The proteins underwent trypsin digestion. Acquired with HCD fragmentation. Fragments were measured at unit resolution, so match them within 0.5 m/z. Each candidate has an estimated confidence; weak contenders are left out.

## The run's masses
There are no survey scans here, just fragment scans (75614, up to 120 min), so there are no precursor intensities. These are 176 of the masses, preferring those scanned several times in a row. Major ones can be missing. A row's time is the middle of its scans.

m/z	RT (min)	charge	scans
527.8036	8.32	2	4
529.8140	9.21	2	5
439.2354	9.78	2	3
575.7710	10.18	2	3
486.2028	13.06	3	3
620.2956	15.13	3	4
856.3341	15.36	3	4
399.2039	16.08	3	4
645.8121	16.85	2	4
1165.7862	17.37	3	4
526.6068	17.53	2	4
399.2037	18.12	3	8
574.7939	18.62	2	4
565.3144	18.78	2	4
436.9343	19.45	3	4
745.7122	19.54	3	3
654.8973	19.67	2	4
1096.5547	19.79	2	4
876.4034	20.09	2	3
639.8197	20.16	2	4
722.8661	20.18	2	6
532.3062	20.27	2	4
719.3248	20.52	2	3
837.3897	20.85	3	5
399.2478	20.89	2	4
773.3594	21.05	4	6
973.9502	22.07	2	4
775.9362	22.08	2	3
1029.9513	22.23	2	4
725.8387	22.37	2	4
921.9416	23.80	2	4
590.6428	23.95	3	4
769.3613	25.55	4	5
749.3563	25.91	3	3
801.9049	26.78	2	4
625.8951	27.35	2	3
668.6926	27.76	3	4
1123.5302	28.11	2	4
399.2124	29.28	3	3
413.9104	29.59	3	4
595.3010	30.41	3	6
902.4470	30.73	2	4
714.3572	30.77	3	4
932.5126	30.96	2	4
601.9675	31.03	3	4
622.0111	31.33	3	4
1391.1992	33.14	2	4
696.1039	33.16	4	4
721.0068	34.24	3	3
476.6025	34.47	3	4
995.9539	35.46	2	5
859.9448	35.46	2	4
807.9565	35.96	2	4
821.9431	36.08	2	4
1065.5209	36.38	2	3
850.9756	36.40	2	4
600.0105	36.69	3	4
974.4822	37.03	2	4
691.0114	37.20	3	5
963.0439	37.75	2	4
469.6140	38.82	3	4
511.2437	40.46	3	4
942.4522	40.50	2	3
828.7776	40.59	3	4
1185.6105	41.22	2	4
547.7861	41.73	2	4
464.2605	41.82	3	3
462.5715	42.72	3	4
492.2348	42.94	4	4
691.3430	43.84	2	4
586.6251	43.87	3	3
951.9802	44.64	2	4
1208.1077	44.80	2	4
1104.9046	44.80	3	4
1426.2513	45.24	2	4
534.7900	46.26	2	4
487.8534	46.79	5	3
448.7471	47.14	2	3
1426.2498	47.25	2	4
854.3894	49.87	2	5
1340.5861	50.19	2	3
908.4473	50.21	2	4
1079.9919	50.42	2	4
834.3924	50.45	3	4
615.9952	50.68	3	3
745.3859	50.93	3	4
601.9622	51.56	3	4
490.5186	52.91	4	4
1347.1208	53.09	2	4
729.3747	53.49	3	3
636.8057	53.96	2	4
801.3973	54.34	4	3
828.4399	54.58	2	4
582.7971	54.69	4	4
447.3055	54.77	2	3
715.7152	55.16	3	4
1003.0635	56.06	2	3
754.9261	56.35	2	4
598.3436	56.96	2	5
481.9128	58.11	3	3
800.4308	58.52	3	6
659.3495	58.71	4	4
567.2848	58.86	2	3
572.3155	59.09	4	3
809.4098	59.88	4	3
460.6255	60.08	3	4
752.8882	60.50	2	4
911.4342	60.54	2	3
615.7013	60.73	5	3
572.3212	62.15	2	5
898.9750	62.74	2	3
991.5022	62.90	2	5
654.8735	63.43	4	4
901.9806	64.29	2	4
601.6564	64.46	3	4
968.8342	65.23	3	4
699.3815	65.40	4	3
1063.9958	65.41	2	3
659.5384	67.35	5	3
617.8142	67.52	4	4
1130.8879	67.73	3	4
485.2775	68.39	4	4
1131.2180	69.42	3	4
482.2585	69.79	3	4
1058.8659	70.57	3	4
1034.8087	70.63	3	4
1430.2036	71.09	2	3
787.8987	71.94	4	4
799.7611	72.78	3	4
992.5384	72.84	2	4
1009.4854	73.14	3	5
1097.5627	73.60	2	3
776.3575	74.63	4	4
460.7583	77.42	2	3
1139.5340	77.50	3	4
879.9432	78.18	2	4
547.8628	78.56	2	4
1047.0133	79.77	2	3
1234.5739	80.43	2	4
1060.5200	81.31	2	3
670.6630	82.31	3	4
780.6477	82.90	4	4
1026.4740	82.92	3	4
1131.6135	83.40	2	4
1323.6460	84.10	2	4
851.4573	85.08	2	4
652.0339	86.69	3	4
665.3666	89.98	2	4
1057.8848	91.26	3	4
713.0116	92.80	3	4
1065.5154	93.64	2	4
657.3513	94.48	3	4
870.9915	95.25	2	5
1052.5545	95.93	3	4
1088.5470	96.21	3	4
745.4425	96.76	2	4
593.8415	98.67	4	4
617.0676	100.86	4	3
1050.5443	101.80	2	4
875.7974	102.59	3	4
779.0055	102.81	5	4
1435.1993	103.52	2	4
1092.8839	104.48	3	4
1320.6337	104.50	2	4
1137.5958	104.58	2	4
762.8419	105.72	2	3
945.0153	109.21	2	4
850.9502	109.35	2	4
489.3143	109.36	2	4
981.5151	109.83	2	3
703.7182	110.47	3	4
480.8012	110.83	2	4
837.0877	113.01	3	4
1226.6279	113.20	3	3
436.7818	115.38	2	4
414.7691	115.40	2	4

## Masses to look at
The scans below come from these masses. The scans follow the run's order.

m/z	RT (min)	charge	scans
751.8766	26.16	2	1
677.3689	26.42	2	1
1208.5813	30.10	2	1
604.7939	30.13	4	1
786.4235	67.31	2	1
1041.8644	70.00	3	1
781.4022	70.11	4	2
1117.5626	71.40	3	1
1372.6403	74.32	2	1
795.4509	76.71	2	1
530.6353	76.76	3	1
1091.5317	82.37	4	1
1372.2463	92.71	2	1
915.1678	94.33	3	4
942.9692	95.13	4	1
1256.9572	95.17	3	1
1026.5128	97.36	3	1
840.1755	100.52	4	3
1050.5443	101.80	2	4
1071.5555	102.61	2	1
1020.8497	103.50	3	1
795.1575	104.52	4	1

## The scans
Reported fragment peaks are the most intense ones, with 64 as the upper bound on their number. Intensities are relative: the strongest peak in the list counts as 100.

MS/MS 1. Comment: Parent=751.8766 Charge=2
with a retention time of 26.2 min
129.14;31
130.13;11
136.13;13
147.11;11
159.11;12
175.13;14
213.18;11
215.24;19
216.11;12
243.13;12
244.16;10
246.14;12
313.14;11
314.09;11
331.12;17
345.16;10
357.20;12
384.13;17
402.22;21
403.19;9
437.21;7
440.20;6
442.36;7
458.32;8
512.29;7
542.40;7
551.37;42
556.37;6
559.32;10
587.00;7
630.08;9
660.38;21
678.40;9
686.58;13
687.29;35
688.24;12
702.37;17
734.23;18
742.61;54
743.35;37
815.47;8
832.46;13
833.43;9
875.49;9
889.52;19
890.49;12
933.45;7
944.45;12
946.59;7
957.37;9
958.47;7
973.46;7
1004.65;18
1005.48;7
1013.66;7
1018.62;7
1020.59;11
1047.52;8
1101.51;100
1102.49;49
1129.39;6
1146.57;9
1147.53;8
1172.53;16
Likeliest peptide: TGGDAPDQTTTIVRA
Chance of being right: 99%
Peak assignments: 159.11 [b2], 216.11 [b3], 246.14 [y2], 313.14 [b4-H2O], 331.12 [b4], 345.16 [y3], 384.13 [b5-H2O], 402.22 [b5], 440.20 [y4-H2O], 458.32 [y4], 551.37 [y10++], 559.32 [y5], 587.00 [y11++], 660.38 [y6], 742.61 [precursor-H2O++], 815.47 [a9], 889.52 [y8], 890.49 [y8 iso1], 944.45 [b10], 1004.65 [y9], 1005.48 [y9 iso1], 1101.51 [y10], 1102.49 [y10 iso1], 1172.53 [y11]

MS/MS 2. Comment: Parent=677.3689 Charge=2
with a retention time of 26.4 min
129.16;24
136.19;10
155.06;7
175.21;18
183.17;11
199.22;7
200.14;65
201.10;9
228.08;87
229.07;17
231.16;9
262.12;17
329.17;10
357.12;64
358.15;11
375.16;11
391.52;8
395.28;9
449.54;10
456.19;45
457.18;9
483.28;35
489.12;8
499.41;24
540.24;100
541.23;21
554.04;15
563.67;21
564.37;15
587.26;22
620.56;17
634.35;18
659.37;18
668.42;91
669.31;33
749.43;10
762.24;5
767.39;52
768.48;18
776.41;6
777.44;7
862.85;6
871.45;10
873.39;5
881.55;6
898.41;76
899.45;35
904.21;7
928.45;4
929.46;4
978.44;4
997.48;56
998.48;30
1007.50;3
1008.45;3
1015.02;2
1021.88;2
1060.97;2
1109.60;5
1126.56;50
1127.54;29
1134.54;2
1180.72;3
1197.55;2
Likeliest peptide: NLEVMVKGPGPGR
Chance of being right: 99%
Peak assignments: 175.21 [y1], 200.14 [a2], 228.08 [b2], 329.17 [y3 or a3], 357.12 [b3], 358.15 [b3 iso1], 456.19 [b4], 457.18 [b4 iso1], 483.28 [y5], 499.41 [y10++], 540.24 [y6], 541.23 [y6 iso1], 563.67 [y11++], 587.26 [b5], 620.56 [y12++], 749.43 [y8-H2O], 767.39 [y8], 768.48 [y8 iso1], 871.45 [b8], 881.55 [y9-NH3], 898.41 [y9], 899.45 [y9 iso1], 997.48 [y10], 998.48 [y10 iso1], 1007.50 [b10-H2O], 1109.60 [y11-NH3], 1126.56 [y11], 1127.54 [y11 iso1]

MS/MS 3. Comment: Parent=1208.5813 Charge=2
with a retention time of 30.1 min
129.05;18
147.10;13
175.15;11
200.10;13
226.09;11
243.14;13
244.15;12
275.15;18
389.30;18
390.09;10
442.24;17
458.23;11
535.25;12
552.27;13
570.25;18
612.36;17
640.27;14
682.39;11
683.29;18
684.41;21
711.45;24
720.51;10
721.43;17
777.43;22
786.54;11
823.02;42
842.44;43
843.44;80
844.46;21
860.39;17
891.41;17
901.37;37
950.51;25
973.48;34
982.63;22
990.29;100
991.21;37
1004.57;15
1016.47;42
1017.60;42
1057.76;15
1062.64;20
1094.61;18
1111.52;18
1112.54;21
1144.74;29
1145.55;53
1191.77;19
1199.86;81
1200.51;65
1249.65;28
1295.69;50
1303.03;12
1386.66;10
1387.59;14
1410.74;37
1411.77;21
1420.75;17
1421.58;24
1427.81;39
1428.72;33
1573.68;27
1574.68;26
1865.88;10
Likeliest peptide: VTWAASLGDRSENADYQYNKK
Chance of being right: 99%
Peak assignments: 129.05 [y1-H2O], 147.10 [y1], 275.15 [y2], 389.30 [y3], 458.23 [b4], 535.25 [y4-NH3], 552.27 [y4], 711.45 [b7-H2O], 786.54 [b8], 843.44 [y6], 844.46 [y6 iso1], 901.37 [b9], 1057.76 [b10], 1144.74 [b11], 1199.86 [precursor-H2O++], 1200.51 [precursor-NH3++], 1387.59 [b13], 1573.68 [b15], 1574.68 [b15 iso1]

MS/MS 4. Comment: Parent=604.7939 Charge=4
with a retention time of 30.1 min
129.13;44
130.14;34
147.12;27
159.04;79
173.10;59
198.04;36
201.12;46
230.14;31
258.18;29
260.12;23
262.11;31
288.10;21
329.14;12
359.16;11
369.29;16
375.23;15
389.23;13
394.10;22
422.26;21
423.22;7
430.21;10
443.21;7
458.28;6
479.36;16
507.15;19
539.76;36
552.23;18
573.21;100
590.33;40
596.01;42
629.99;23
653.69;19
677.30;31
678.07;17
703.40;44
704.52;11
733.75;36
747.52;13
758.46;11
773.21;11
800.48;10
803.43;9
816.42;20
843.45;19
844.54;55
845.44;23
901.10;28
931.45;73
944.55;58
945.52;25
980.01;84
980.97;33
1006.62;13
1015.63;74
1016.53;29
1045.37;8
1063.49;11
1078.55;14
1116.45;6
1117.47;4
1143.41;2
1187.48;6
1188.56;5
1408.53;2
The same neutral mass as scan 3, at another charge and at about the same time. Shared peaks include scan 3's b4, y1, y3, y4 and y6.
Likeliest peptide: VTWAASLGDRSENADYQYNKK
Chance of being right: 99%
Peak assignments: 129.13 [y1-H2O], 147.12 [y1], 159.04 [W immonium], 173.10 [a2], 201.12 [b2], 258.18 [y2-NH3], 359.16 [a3], 369.29 [b3-H2O], 389.23 [y3], 422.26 [y6++], 430.21 [a4], 458.28 [b4], 552.23 [y4], 573.21 [b11++], 629.99 [y16+++], 653.69 [y17+++], 677.30 [y18+++], 758.46 [y12++ or a8], 773.21 [y20+++], 843.45 [y6], 844.54 [y14++], 901.10 [y15++], 944.55 [y16++], 980.01 [y17++], 1015.63 [y18++], 1143.41 [y9]

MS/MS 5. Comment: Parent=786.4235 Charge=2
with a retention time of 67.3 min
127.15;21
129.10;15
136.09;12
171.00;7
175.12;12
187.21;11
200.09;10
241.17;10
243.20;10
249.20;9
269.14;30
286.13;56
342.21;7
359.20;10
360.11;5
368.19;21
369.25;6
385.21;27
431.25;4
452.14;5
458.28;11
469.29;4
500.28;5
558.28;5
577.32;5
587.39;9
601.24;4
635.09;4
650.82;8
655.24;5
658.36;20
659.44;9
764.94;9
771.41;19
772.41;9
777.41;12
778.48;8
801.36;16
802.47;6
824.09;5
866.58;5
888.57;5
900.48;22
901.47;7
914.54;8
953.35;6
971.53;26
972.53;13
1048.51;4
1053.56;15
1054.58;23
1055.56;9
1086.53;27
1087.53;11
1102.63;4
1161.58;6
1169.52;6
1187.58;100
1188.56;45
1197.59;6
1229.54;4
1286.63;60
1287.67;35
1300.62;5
Likeliest peptide: NK(+43.01)VTDAEIAEVLAR
Chance of being right: 50%
Could also be: (+43.01)-NKVTDAEIAEVLAR [40%]
Peak assignments, assuming the first: 175.12 [y1], 269.14 [b2-NH3], 286.13 [b2], 342.21 [y3-NH3], 359.20 [y3], 368.19 [b3-NH3], 369.25 [b3-NH3 iso1], 385.21 [b3], 458.28 [y4], 469.29 [b4-NH3], 587.39 [y5], 601.24 [b5], 655.24 [b6-NH3], 658.36 [y6], 659.44 [y6 iso1], 771.41 [y7], 772.41 [y7 iso1], 777.41 [precursor-H2O++], 801.36 [b7], 802.47 [b7 iso1], 900.48 [y8], 901.47 [y8 iso1], 914.54 [b8], 971.53 [y9], 972.53 [y9 iso1], 1086.53 [y10], 1087.53 [y10 iso1], 1169.52 [y11-H2O], 1187.58 [y11], 1188.56 [y11 iso1], 1286.63 [y12], 1287.67 [y12 iso1]

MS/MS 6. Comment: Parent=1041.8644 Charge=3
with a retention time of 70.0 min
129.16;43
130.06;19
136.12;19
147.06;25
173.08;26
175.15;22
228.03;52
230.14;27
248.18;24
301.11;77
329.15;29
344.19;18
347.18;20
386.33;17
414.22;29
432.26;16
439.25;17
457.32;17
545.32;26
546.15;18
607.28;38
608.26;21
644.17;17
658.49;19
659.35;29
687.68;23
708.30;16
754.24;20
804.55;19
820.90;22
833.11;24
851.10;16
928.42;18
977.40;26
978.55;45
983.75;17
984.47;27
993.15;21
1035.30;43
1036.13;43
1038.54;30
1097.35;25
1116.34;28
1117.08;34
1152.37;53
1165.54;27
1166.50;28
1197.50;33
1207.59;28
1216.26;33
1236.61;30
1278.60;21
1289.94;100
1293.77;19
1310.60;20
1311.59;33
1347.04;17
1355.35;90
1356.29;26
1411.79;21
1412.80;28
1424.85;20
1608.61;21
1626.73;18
Likeliest peptide: TAQIMFQAYGDKQGPLHGMLINTPYVTK isolated at M+1
Chance of being right: 80%
Could also be: TAQIMFQAYGDKQ(+0.98)GPLHGMLINTPYVTK [10%]
Peak assignments, assuming the first: 129.16 [y1-H2O], 136.12 [Y immonium], 147.06 [y1], 173.08 [b2], 230.14 [y2-H2O], 248.18 [y2], 301.11 [b3], 329.15 [y3-H2O], 347.18 [y3], 414.22 [b4], 545.32 [b5], 607.28 [y5], 708.30 [y6], 820.90 [y15++], 984.47 [y26+++], 993.15 [b27+++], 1035.30 [y19++], 1117.08 [y20++], 1152.37 [y21++], 1216.26 [y22++], 1236.61 [y11], 1289.94 [y23++], 1355.35 [y24++], 1411.79 [y25++]

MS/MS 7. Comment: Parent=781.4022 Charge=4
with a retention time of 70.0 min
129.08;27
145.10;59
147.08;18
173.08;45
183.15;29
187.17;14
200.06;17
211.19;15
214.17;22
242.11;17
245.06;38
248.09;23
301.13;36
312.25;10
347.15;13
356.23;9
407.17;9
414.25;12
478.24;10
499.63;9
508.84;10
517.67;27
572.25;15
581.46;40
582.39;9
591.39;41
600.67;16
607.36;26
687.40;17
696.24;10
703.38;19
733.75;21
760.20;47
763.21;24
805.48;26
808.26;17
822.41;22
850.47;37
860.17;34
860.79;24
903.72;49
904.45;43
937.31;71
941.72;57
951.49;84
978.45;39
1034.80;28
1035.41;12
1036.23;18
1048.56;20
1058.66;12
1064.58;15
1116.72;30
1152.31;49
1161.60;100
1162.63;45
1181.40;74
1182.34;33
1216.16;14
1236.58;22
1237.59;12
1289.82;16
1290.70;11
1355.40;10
Likeliest peptide: TAQIMFQAYGDKQGPLHGMLINTPYVTK
Chance of being right: 99%
Peak assignments: 129.08 [y1-H2O], 145.10 [a2], 147.08 [y1], 173.08 [b2], 248.09 [y2], 301.13 [b3], 347.15 [y3], 414.25 [b4], 607.36 [y5], 687.40 [y12++], 822.41 [y7], 860.17 [y23+++], 941.72 [y25+++], 1035.41 [y19++], 1048.56 [y9], 1116.72 [y20++], 1152.31 [y21++], 1216.16 [y22++], 1236.58 [y11], 1237.59 [y11 iso1], 1289.82 [y23++], 1355.40 [y24++]

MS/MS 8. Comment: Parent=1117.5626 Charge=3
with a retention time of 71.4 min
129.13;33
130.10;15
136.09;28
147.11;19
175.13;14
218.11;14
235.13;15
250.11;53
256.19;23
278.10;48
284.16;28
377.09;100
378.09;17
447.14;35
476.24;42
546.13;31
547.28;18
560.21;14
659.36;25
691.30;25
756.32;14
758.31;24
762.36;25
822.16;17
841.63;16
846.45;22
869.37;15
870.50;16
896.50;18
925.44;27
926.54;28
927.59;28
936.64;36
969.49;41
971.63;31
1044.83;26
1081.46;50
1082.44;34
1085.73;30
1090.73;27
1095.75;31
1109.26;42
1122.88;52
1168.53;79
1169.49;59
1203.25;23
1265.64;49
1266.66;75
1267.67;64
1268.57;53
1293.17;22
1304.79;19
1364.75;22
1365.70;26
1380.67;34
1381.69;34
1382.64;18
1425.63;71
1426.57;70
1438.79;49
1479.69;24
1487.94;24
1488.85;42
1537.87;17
Likeliest peptide: NYVVYETTRNGQPWYVLVSGVYASKEEAK
Chance of being right: 99%
Peak assignments: 129.13 [y1-H2O], 136.09 [Y immonium], 147.11 [y1], 218.11 [y2], 250.11 [a2], 278.10 [b2], 377.09 [b3], 378.09 [b3 iso1], 476.24 [b4 or y4], 691.30 [y6], 762.36 [y7], 822.16 [y15++], 869.37 [b7], 925.44 [y8], 936.64 [b15++], 1081.46 [y10], 1082.44 [y10 iso1], 1168.53 [y11], 1169.49 [y11 iso1], 1380.67 [y13], 1381.69 [y13 iso1], 1425.63 [b12], 1426.57 [b12 iso1], 1479.69 [y14], 1487.94 [y26++]

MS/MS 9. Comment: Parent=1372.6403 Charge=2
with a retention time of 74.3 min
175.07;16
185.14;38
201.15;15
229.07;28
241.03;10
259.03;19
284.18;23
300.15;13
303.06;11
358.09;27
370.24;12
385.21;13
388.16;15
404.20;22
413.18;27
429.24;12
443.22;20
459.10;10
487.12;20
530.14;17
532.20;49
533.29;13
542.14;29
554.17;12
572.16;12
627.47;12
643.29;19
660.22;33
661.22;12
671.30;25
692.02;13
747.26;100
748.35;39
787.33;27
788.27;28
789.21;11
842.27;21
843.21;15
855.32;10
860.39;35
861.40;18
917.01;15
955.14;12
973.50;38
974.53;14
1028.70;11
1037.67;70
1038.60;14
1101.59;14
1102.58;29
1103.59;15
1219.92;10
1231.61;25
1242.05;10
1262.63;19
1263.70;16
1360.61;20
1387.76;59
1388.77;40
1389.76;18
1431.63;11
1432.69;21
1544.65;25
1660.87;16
Likeliest peptide: ALVEEEPSDN(+0.98)DLAEEELLSQGATQR
Chance of being right: 85%
Could also be: none of these [15%]
Peak assignments: 175.07 [y1], 185.14 [b2], 284.18 [b3], 303.06 [y2], 385.21 [a4], 404.20 [y3], 413.18 [b4], 532.20 [y5], 533.29 [y5 iso1], 542.14 [b5], 643.29 [a6 or y6-NH3], 660.22 [y6], 661.22 [y6 iso1], 671.30 [b6], 747.26 [y7], 748.35 [y7 iso1], 855.32 [b8], 860.39 [y8], 861.40 [y8 iso1], 973.50 [y9], 974.53 [y9 iso1], 1037.67 [y19++], 1102.58 [y10], 1103.59 [y10 iso1], 1231.61 [y11], 1360.61 [y12], 1431.63 [y13], 1544.65 [y14]

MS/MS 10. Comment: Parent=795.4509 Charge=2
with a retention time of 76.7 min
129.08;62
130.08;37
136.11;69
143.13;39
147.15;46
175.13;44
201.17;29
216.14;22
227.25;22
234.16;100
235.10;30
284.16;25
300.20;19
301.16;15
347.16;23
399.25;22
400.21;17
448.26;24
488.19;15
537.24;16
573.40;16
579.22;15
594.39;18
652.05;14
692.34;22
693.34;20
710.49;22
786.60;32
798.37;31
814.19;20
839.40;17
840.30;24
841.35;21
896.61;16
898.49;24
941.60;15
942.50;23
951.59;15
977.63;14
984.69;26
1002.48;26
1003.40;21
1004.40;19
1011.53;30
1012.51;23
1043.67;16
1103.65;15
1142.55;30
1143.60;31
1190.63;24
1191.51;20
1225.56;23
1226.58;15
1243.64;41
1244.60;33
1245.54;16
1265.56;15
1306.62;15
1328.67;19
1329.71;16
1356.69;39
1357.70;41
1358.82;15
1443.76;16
Likeliest peptide: GIIELSRELMTISK
Chance of being right: 99%
Peak assignments: 129.08 [y1-H2O], 143.13 [a2], 147.15 [y1], 216.14 [y2-H2O], 234.16 [y2], 284.16 [b3], 347.16 [y3], 448.26 [y4], 579.22 [y5], 692.34 [y6], 710.49 [y12++], 786.60 [precursor-H2O++], 898.49 [b8], 977.63 [y8], 1011.53 [b9], 1012.51 [b9 iso1], 1142.55 [b10], 1225.56 [b11-H2O], 1243.64 [b11], 1244.60 [b11 iso1], 1306.62 [y11], 1356.69 [b12], 1357.70 [b12 iso1], 1443.76 [b13]

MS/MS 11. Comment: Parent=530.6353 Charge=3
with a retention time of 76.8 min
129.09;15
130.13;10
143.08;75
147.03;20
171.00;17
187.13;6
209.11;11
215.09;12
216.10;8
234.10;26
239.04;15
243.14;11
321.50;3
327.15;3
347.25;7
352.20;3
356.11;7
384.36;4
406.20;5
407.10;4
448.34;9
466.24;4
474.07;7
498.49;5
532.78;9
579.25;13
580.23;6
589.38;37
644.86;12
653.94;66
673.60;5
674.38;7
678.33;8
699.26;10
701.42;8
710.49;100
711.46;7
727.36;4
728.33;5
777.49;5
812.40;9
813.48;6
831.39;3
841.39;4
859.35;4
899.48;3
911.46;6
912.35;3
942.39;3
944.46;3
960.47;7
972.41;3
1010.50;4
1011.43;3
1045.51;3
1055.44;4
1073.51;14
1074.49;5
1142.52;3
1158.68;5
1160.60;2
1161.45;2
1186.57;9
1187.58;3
The same neutral mass as scan 10, at another charge and at about the same time. Recurring here: that scan's b10, y1, y2, y3, y4, y5 and y12++.
Likeliest peptide: GIIELSRELMTISK
Chance of being right: 99%
Peak assignments: 129.09 [y1-H2O], 143.08 [a2], 147.03 [y1], 171.00 [b2], 234.10 [y2], 347.25 [y3], 448.34 [y4], 532.78 [y9++], 579.25 [y5], 589.38 [y10++], 644.86 [y11-H2O++], 653.94 [y11++], 674.38 [y6-H2O], 710.49 [y12++], 960.47 [y8-NH3], 1142.52 [b10], 1160.60 [y10-NH3], 1161.45 [y10-NH3 iso1]

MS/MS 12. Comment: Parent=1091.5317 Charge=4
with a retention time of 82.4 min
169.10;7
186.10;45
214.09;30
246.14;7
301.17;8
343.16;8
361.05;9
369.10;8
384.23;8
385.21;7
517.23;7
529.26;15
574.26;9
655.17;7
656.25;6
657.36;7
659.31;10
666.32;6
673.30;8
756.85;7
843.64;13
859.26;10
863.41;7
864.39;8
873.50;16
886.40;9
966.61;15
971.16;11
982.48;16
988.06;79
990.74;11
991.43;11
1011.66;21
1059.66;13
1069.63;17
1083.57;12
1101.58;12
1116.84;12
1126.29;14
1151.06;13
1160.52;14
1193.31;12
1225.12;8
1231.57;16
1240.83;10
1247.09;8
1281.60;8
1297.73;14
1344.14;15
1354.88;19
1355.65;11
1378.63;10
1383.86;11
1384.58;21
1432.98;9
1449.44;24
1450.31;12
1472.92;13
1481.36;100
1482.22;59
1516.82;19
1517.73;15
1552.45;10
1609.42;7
Likeliest peptide: NVSTGDVNVEMNAAPGVDLTQLLNNM(+15.99)RSQYEQLAEQNRK
Chance of being right: 90%
Peak assignments: 186.10 [a2], 214.09 [b2], 301.17 [b3], 384.23 [b4-H2O], 574.26 [b6], 655.17 [b7-H2O], 657.36 [y5-NH3], 666.32 [b13++], 673.30 [b7], 886.40 [b9], 988.06 [y25+++], 1011.66 [y26+++], 1069.63 [y17++], 1126.29 [y18++], 1193.31 [y31+++], 1240.83 [y20++], 1354.88 [y22++], 1384.58 [b14-H2O], 1432.98 [y24++], 1481.36 [y25++], 1516.82 [y26++], 1552.45 [y27++], 1609.42 [y28++]

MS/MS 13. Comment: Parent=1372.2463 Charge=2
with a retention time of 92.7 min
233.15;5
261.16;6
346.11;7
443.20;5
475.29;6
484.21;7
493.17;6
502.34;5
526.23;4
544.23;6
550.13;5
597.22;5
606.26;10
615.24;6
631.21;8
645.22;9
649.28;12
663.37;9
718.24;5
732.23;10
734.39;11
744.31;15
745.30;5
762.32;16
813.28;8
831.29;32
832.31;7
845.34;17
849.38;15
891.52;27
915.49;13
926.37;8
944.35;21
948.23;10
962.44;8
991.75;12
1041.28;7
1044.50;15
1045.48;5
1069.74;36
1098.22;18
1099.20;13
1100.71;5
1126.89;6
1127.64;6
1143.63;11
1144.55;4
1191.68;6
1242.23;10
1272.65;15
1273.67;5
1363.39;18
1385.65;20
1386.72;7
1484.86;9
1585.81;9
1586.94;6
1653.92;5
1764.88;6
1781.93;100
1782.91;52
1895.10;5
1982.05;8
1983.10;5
Likeliest peptide: IFTEDGVSIPVTVIEVEANRVTQVK
Chance of being right: 99%
Peak assignments: 233.15 [a2], 261.16 [b2], 475.29 [y4], 606.26 [b5], 645.22 [b6-H2O], 663.37 [b6], 744.31 [b7-H2O], 762.32 [b7], 831.29 [b8-H2O], 849.38 [b8], 891.52 [y16++], 915.49 [y8], 944.35 [b9-H2O], 948.23 [y17++], 962.44 [b9], 991.75 [y18++], 1041.28 [y19++], 1044.50 [y9], 1045.48 [y9 iso1], 1069.74 [y20++], 1143.63 [y10], 1144.55 [y10 iso1], 1191.68 [y22++], 1242.23 [y23++], 1272.65 [y11], 1273.67 [y11 iso1], 1363.39 [precursor-H2O++], 1385.65 [y12], 1386.72 [y12 iso1], 1484.86 [y13], 1585.81 [y14], 1586.94 [y14 iso1], 1764.88 [y16-NH3], 1781.93 [y16], 1782.91 [y16 iso1], 1895.10 [y17], 1982.05 [y18], 1983.10 [y18 iso1]

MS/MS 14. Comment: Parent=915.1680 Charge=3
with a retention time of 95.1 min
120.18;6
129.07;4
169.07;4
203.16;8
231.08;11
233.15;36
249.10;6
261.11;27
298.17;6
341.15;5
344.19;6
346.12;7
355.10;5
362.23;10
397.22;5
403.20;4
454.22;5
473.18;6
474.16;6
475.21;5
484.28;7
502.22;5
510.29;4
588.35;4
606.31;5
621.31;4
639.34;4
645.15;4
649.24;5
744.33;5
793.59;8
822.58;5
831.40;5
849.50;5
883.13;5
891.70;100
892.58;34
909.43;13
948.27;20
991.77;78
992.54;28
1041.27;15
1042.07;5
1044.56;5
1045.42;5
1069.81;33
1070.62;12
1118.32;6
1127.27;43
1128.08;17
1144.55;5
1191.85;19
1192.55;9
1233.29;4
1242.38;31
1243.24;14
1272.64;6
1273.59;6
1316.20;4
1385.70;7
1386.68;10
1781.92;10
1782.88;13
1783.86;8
The same neutral mass as scan 13, at another charge, but 2 min later. Recurring here: scan 13's y16, y16++, y17++, y18++, y19++, y20++, y22++ and y23++.
Likeliest peptide: IFTEDGVSIPVTVIEVEANRVTQVK
Chance of being right: 99%
Peak assignments: 120.18 [F immonium], 129.07 [y1-H2O], 233.15 [a2], 261.11 [b2], 344.19 [b3-H2O], 362.23 [b3], 473.18 [b4-H2O], 588.35 [b5-H2O], 606.31 [b5], 621.31 [b12-H2O++], 645.15 [b6-H2O], 744.33 [b7-H2O], 793.59 [y14++], 831.40 [b8-H2O], 849.50 [b8], 891.70 [y16++], 909.43 [precursor-H2O+++], 948.27 [y17++], 991.77 [y18++], 1041.27 [y19++], 1044.56 [y9], 1069.81 [y20++], 1118.32 [y21-H2O++], 1127.27 [y21++], 1191.85 [y22++], 1233.29 [y23-H2O++], 1242.38 [y23++], 1272.64 [y11], 1385.70 [y12], 1781.92 [y16], 1782.88 [y16 iso1]

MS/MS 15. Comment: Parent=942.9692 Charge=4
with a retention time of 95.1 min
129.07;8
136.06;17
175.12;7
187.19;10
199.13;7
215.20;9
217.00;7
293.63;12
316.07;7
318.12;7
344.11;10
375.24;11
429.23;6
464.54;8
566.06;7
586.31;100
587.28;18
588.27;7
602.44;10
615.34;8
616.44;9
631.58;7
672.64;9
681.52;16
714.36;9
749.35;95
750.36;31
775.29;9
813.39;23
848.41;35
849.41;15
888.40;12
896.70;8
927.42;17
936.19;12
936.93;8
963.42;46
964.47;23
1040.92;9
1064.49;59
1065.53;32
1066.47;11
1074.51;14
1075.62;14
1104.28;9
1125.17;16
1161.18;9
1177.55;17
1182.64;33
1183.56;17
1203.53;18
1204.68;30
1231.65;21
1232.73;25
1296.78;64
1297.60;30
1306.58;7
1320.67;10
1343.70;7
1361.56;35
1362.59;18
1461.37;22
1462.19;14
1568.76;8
Likeliest peptide: TENNRVVNFEGTPDMIGKFVDVEITDVYPNSLR
Chance of being right: 99%
Peak assignments: 136.06 [Y immonium], 175.12 [y1], 293.63 [y5++], 375.24 [y3], 586.31 [y5], 602.44 [b10++], 615.34 [b5], 681.52 [b12++], 714.36 [b6], 749.35 [y6], 750.36 [y6 iso1], 813.39 [b7], 848.41 [y7], 849.41 [y7 iso1], 927.42 [b8], 936.19 [b25+++], 963.42 [y8], 964.47 [y8 iso1], 1064.49 [y9], 1065.53 [y9 iso1], 1074.51 [b9], 1075.62 [b19++], 1104.28 [y29+++], 1125.17 [b20++], 1161.18 [b31+++], 1177.55 [y10], 1182.64 [b21++], 1203.53 [b10], 1204.68 [y21++], 1296.78 [b23++], 1306.58 [y11], 1343.70 [b12-H2O], 1361.56 [b12], 1362.59 [b12 iso1], 1461.37 [b26++], 1568.76 [y28-H2O++]

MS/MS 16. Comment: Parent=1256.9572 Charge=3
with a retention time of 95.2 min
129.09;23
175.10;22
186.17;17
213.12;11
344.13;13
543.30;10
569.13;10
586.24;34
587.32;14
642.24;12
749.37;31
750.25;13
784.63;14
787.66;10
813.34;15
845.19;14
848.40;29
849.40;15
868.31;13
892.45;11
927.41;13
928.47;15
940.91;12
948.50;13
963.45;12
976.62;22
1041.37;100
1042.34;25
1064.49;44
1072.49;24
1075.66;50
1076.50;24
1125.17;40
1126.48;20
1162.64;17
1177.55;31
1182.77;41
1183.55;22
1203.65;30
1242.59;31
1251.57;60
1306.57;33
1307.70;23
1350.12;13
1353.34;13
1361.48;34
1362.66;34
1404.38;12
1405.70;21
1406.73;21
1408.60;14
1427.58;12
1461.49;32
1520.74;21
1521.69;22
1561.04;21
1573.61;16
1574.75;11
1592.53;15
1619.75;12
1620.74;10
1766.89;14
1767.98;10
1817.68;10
Same neutral mass as scan 15, at another charge and at about the same time. The peaks in common include scan 15's y1, y5, y6, y7, y8, y9, y10 and y11.
Likeliest peptide: TENNRVVNFEGTPDMIGKFVDVEITDVYPNSLR
Chance of being right: 99%
Peak assignments: 175.10 [y1], 213.12 [b2-H2O], 586.24 [y5], 587.32 [y5 iso1], 749.37 [y6], 750.25 [y6 iso1], 787.66 [b14++], 813.34 [b7], 848.40 [y7], 849.40 [y7 iso1], 927.41 [b8], 948.50 [y16++ or y25+++], 963.45 [y8], 976.62 [y17++], 1064.49 [y9], 1075.66 [b19++], 1125.17 [b20++], 1177.55 [y10], 1182.77 [b21++], 1203.65 [b10], 1242.59 [b11-H2O], 1306.57 [y11], 1307.70 [y11 iso1], 1353.34 [b24++], 1361.48 [b12], 1362.66 [b12 iso1], 1405.70 [y12], 1406.73 [y12 iso1], 1461.49 [b26++], 1520.74 [y13], 1521.69 [y13 iso1], 1573.61 [b14], 1574.75 [b14 iso1], 1592.53 [b28++], 1619.75 [y14], 1620.74 [y14 iso1], 1766.89 [y15], 1767.98 [y15 iso1], 1817.68 [b16]

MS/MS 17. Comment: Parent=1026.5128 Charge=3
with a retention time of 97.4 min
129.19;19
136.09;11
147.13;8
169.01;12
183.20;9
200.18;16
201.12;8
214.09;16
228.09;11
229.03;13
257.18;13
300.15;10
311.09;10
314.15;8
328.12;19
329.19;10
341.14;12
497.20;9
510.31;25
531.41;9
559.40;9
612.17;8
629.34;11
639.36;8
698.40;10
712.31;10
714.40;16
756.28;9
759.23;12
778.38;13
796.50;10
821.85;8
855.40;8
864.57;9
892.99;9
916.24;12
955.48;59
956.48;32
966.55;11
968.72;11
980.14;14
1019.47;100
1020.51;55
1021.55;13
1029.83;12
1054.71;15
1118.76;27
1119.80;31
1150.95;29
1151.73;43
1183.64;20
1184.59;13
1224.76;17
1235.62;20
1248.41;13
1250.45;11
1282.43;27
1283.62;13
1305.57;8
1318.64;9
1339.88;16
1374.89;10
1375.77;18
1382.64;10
Likeliest peptide: VNNADDFPN(+0.98)LFRQVQAEVPGSPIFVM(+15.99)R
Chance of being right: 30%
Could also be: VNNADDFPNLFRQVQ(+0.98)AEVPGSPIFVM(+15.99)R [25%]; VNNADDFPNLFRQ(+0.98)VQAEVPGSPIFVM(+15.99)R [25%]; VNNADDFPNLFRQVQAEVPGSPIFVM(+15.99)R isolated at M+1 [15%]
Peak assignments, assuming the first: 214.09 [b2], 300.15 [a3], 311.09 [b3-NH3], 328.12 [b3], 341.14 [y5++], 497.20 [b5-NH3], 510.31 [y9++], 612.17 [b6-NH3], 629.34 [b6], 759.23 [b7-NH3], 778.38 [y6], 855.40 [b8-H2O or y22+++], 955.48 [y25+++], 1019.47 [y9], 1020.51 [y9 iso1], 1029.83 [b18++], 1118.76 [y10], 1151.73 [y20++], 1248.41 [b11], 1318.64 [y12], 1375.77 [y24++]

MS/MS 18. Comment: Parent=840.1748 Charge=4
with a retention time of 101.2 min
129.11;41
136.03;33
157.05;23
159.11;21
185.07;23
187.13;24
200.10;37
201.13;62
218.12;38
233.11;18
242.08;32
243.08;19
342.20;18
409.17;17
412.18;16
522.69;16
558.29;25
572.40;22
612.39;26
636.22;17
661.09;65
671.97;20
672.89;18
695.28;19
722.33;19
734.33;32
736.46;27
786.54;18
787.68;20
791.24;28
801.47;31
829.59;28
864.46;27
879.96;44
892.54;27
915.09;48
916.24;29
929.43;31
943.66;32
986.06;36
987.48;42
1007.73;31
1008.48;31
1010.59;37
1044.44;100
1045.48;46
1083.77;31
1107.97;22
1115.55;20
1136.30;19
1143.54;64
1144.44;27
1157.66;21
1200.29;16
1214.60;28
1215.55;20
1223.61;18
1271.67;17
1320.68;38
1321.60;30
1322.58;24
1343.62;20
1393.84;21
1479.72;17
Likeliest peptide: LFDRYYGEVAEEGTFLFPHVADTLGALQAK
Chance of being right: 99%
Peak assignments: 129.11 [y1-H2O], 136.03 [Y immonium], 200.10 [y2-H2O], 201.13 [y2-NH3], 218.12 [y2], 233.11 [a2], 522.69 [b8++], 572.40 [b9++], 612.39 [y12++], 661.09 [y13++], 695.28 [b5], 734.33 [y14++], 791.24 [y15++ or b20+++], 801.47 [y8], 864.46 [y16++], 915.09 [y17++], 943.66 [y18++], 987.48 [y10], 1008.48 [y19++], 1010.59 [b17-H2O++], 1044.44 [b8], 1045.48 [b8 iso1], 1107.97 [y21++], 1115.55 [a9], 1143.54 [b9], 1144.44 [b9 iso1], 1157.66 [y22++], 1214.60 [b10], 1215.55 [b10 iso1], 1223.61 [y12], 1320.68 [y13], 1321.60 [y13 iso1], 1343.62 [b11]

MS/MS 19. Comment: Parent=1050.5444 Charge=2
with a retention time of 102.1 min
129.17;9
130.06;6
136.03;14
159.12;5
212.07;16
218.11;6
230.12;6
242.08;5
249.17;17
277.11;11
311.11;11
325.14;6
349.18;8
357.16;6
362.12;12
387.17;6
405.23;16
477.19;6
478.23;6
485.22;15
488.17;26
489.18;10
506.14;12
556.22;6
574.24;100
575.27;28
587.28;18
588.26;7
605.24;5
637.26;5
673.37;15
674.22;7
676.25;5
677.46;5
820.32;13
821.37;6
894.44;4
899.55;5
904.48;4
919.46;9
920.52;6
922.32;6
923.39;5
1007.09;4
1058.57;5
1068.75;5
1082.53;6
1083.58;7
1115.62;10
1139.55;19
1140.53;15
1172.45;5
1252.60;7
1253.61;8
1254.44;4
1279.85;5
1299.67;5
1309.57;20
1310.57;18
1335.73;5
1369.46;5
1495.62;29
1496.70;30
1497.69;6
Likeliest peptide: YIQTVWGLGYVFVPDGSKA
Chance of being right: 99%
Peak assignments: 159.12 [W immonium], 218.11 [y2], 249.17 [a2], 277.11 [b2], 362.12 [y4], 387.17 [b3-H2O], 405.23 [b3], 477.19 [y5], 488.17 [b4-H2O], 506.14 [b4], 556.22 [y6-H2O], 574.24 [y6], 575.27 [y6 iso1], 587.28 [b5-H2O], 605.24 [b5], 673.37 [y7], 674.22 [y7 iso1], 820.32 [y8], 821.37 [y8 iso1], 919.46 [y9], 920.52 [y9 iso1], 1082.53 [y10], 1139.55 [y11], 1140.53 [y11 iso1], 1309.57 [y13], 1310.57 [y13 iso1], 1495.62 [y14], 1496.70 [y14 iso1]

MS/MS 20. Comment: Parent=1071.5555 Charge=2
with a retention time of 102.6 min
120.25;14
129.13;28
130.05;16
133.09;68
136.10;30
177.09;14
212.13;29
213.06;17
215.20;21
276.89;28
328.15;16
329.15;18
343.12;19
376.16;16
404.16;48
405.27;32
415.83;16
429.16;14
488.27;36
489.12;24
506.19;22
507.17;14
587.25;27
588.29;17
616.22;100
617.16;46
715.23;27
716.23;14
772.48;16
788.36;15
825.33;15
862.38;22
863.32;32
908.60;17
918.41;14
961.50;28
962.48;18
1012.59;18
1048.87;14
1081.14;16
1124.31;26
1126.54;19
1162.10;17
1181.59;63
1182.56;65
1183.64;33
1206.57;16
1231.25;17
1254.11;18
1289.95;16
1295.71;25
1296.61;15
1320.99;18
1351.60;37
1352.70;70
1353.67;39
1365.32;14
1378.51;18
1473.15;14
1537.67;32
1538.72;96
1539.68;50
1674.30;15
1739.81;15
Likeliest peptide: not identified

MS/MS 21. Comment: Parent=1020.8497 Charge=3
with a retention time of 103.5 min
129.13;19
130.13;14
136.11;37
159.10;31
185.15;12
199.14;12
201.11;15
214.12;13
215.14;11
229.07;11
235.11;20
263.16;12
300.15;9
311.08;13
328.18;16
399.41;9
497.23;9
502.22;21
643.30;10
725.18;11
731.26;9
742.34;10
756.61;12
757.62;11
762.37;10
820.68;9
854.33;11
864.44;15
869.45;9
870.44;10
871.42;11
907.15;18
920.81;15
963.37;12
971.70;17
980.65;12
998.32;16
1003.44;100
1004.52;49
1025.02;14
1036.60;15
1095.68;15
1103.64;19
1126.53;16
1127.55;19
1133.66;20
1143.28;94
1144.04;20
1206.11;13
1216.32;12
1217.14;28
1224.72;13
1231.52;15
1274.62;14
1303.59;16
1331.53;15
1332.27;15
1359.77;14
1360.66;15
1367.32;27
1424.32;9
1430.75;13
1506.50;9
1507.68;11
Likeliest peptide: VNNADDFPNLFRQVQAEVPGSPIFVMR
Chance of being right: 90%
Peak assignments: 214.12 [b2], 300.15 [a3], 311.08 [b3-NH3], 328.18 [b3], 502.22 [y9++], 762.37 [y6], 1003.44 [y9], 1004.52 [y9 iso1], 1143.28 [y20++], 1217.14 [y21++], 1231.52 [y11], 1274.62 [y22++], 1331.53 [y23++], 1367.32 [y24++], 1424.32 [y25++], 1430.75 [y13]

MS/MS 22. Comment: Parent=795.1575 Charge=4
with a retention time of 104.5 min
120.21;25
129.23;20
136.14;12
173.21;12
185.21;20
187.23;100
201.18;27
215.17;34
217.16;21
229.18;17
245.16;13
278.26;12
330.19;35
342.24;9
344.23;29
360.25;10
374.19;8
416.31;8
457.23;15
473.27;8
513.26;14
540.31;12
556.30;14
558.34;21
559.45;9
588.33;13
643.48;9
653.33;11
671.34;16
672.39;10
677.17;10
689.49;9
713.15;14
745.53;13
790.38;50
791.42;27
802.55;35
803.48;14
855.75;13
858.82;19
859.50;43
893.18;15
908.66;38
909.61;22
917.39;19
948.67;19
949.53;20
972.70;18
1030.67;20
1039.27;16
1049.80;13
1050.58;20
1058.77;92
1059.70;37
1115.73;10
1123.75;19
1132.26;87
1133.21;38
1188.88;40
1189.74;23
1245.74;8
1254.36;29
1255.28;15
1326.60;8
Likeliest peptide: TLDLDIMLFGNEVINTERLTVPHYDMK
Chance of being right: 99%
Peak assignments: 120.21 [F immonium], 136.14 [Y immonium], 187.23 [a2], 215.17 [b2], 278.26 [y2], 330.19 [b3], 540.31 [b5-H2O], 556.30 [y4], 558.34 [b5], 559.45 [b5 iso1], 653.33 [b6-H2O], 671.34 [b6], 745.53 [y12++], 790.38 [y6], 791.42 [y6 iso1], 802.55 [y13++], 858.82 [y14++], 908.66 [y15++], 1058.77 [y18++], 1132.26 [y19++], 1188.88 [y20++], 1254.36 [y21++]

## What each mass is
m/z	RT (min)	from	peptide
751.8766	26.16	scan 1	TGGDAPDQTTTIVRA
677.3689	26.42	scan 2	NLEVMVKGPGPGR
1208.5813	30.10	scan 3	VTWAASLGDRSENADYQYNKK
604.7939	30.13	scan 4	VTWAASLGDRSENADYQYNKK
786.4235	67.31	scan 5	NK(+43.01)VTDAEIAEVLAR (site uncertain)
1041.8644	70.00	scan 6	TAQIMFQAYGDKQGPLHGMLINTPYVTK isolated at M+1 (modification uncertain)
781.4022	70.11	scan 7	TAQIMFQAYGDKQGPLHGMLINTPYVTK
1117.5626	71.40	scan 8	NYVVYETTRNGQPWYVLVSGVYASKEEAK
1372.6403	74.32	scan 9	ALVEEEPSDN(+0.98)DLAEEELLSQGATQR
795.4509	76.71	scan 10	GIIELSRELMTISK
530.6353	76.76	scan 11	GIIELSRELMTISK
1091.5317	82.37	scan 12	NVSTGDVNVEMNAAPGVDLTQLLNNM(+15.99)RSQYEQLAEQNRK
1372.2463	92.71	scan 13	IFTEDGVSIPVTVIEVEANRVTQVK
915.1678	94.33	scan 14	IFTEDGVSIPVTVIEVEANRVTQVK
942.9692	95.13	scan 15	TENNRVVNFEGTPDMIGKFVDVEITDVYPNSLR
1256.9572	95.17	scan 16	TENNRVVNFEGTPDMIGKFVDVEITDVYPNSLR
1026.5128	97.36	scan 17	VNNADDFPN(+0.98)LFRQVQAEVPGSPIFVM(+15.99)R (modification uncertain)
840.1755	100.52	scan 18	LFDRYYGEVAEEGTFLFPHVADTLGALQAK
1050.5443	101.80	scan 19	YIQTVWGLGYVFVPDGSKA
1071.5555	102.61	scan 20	not assigned
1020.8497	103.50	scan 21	VNNADDFPNLFRQVQAEVPGSPIFVMR
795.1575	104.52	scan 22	TLDLDIMLFGNEVINTERLTVPHYDMK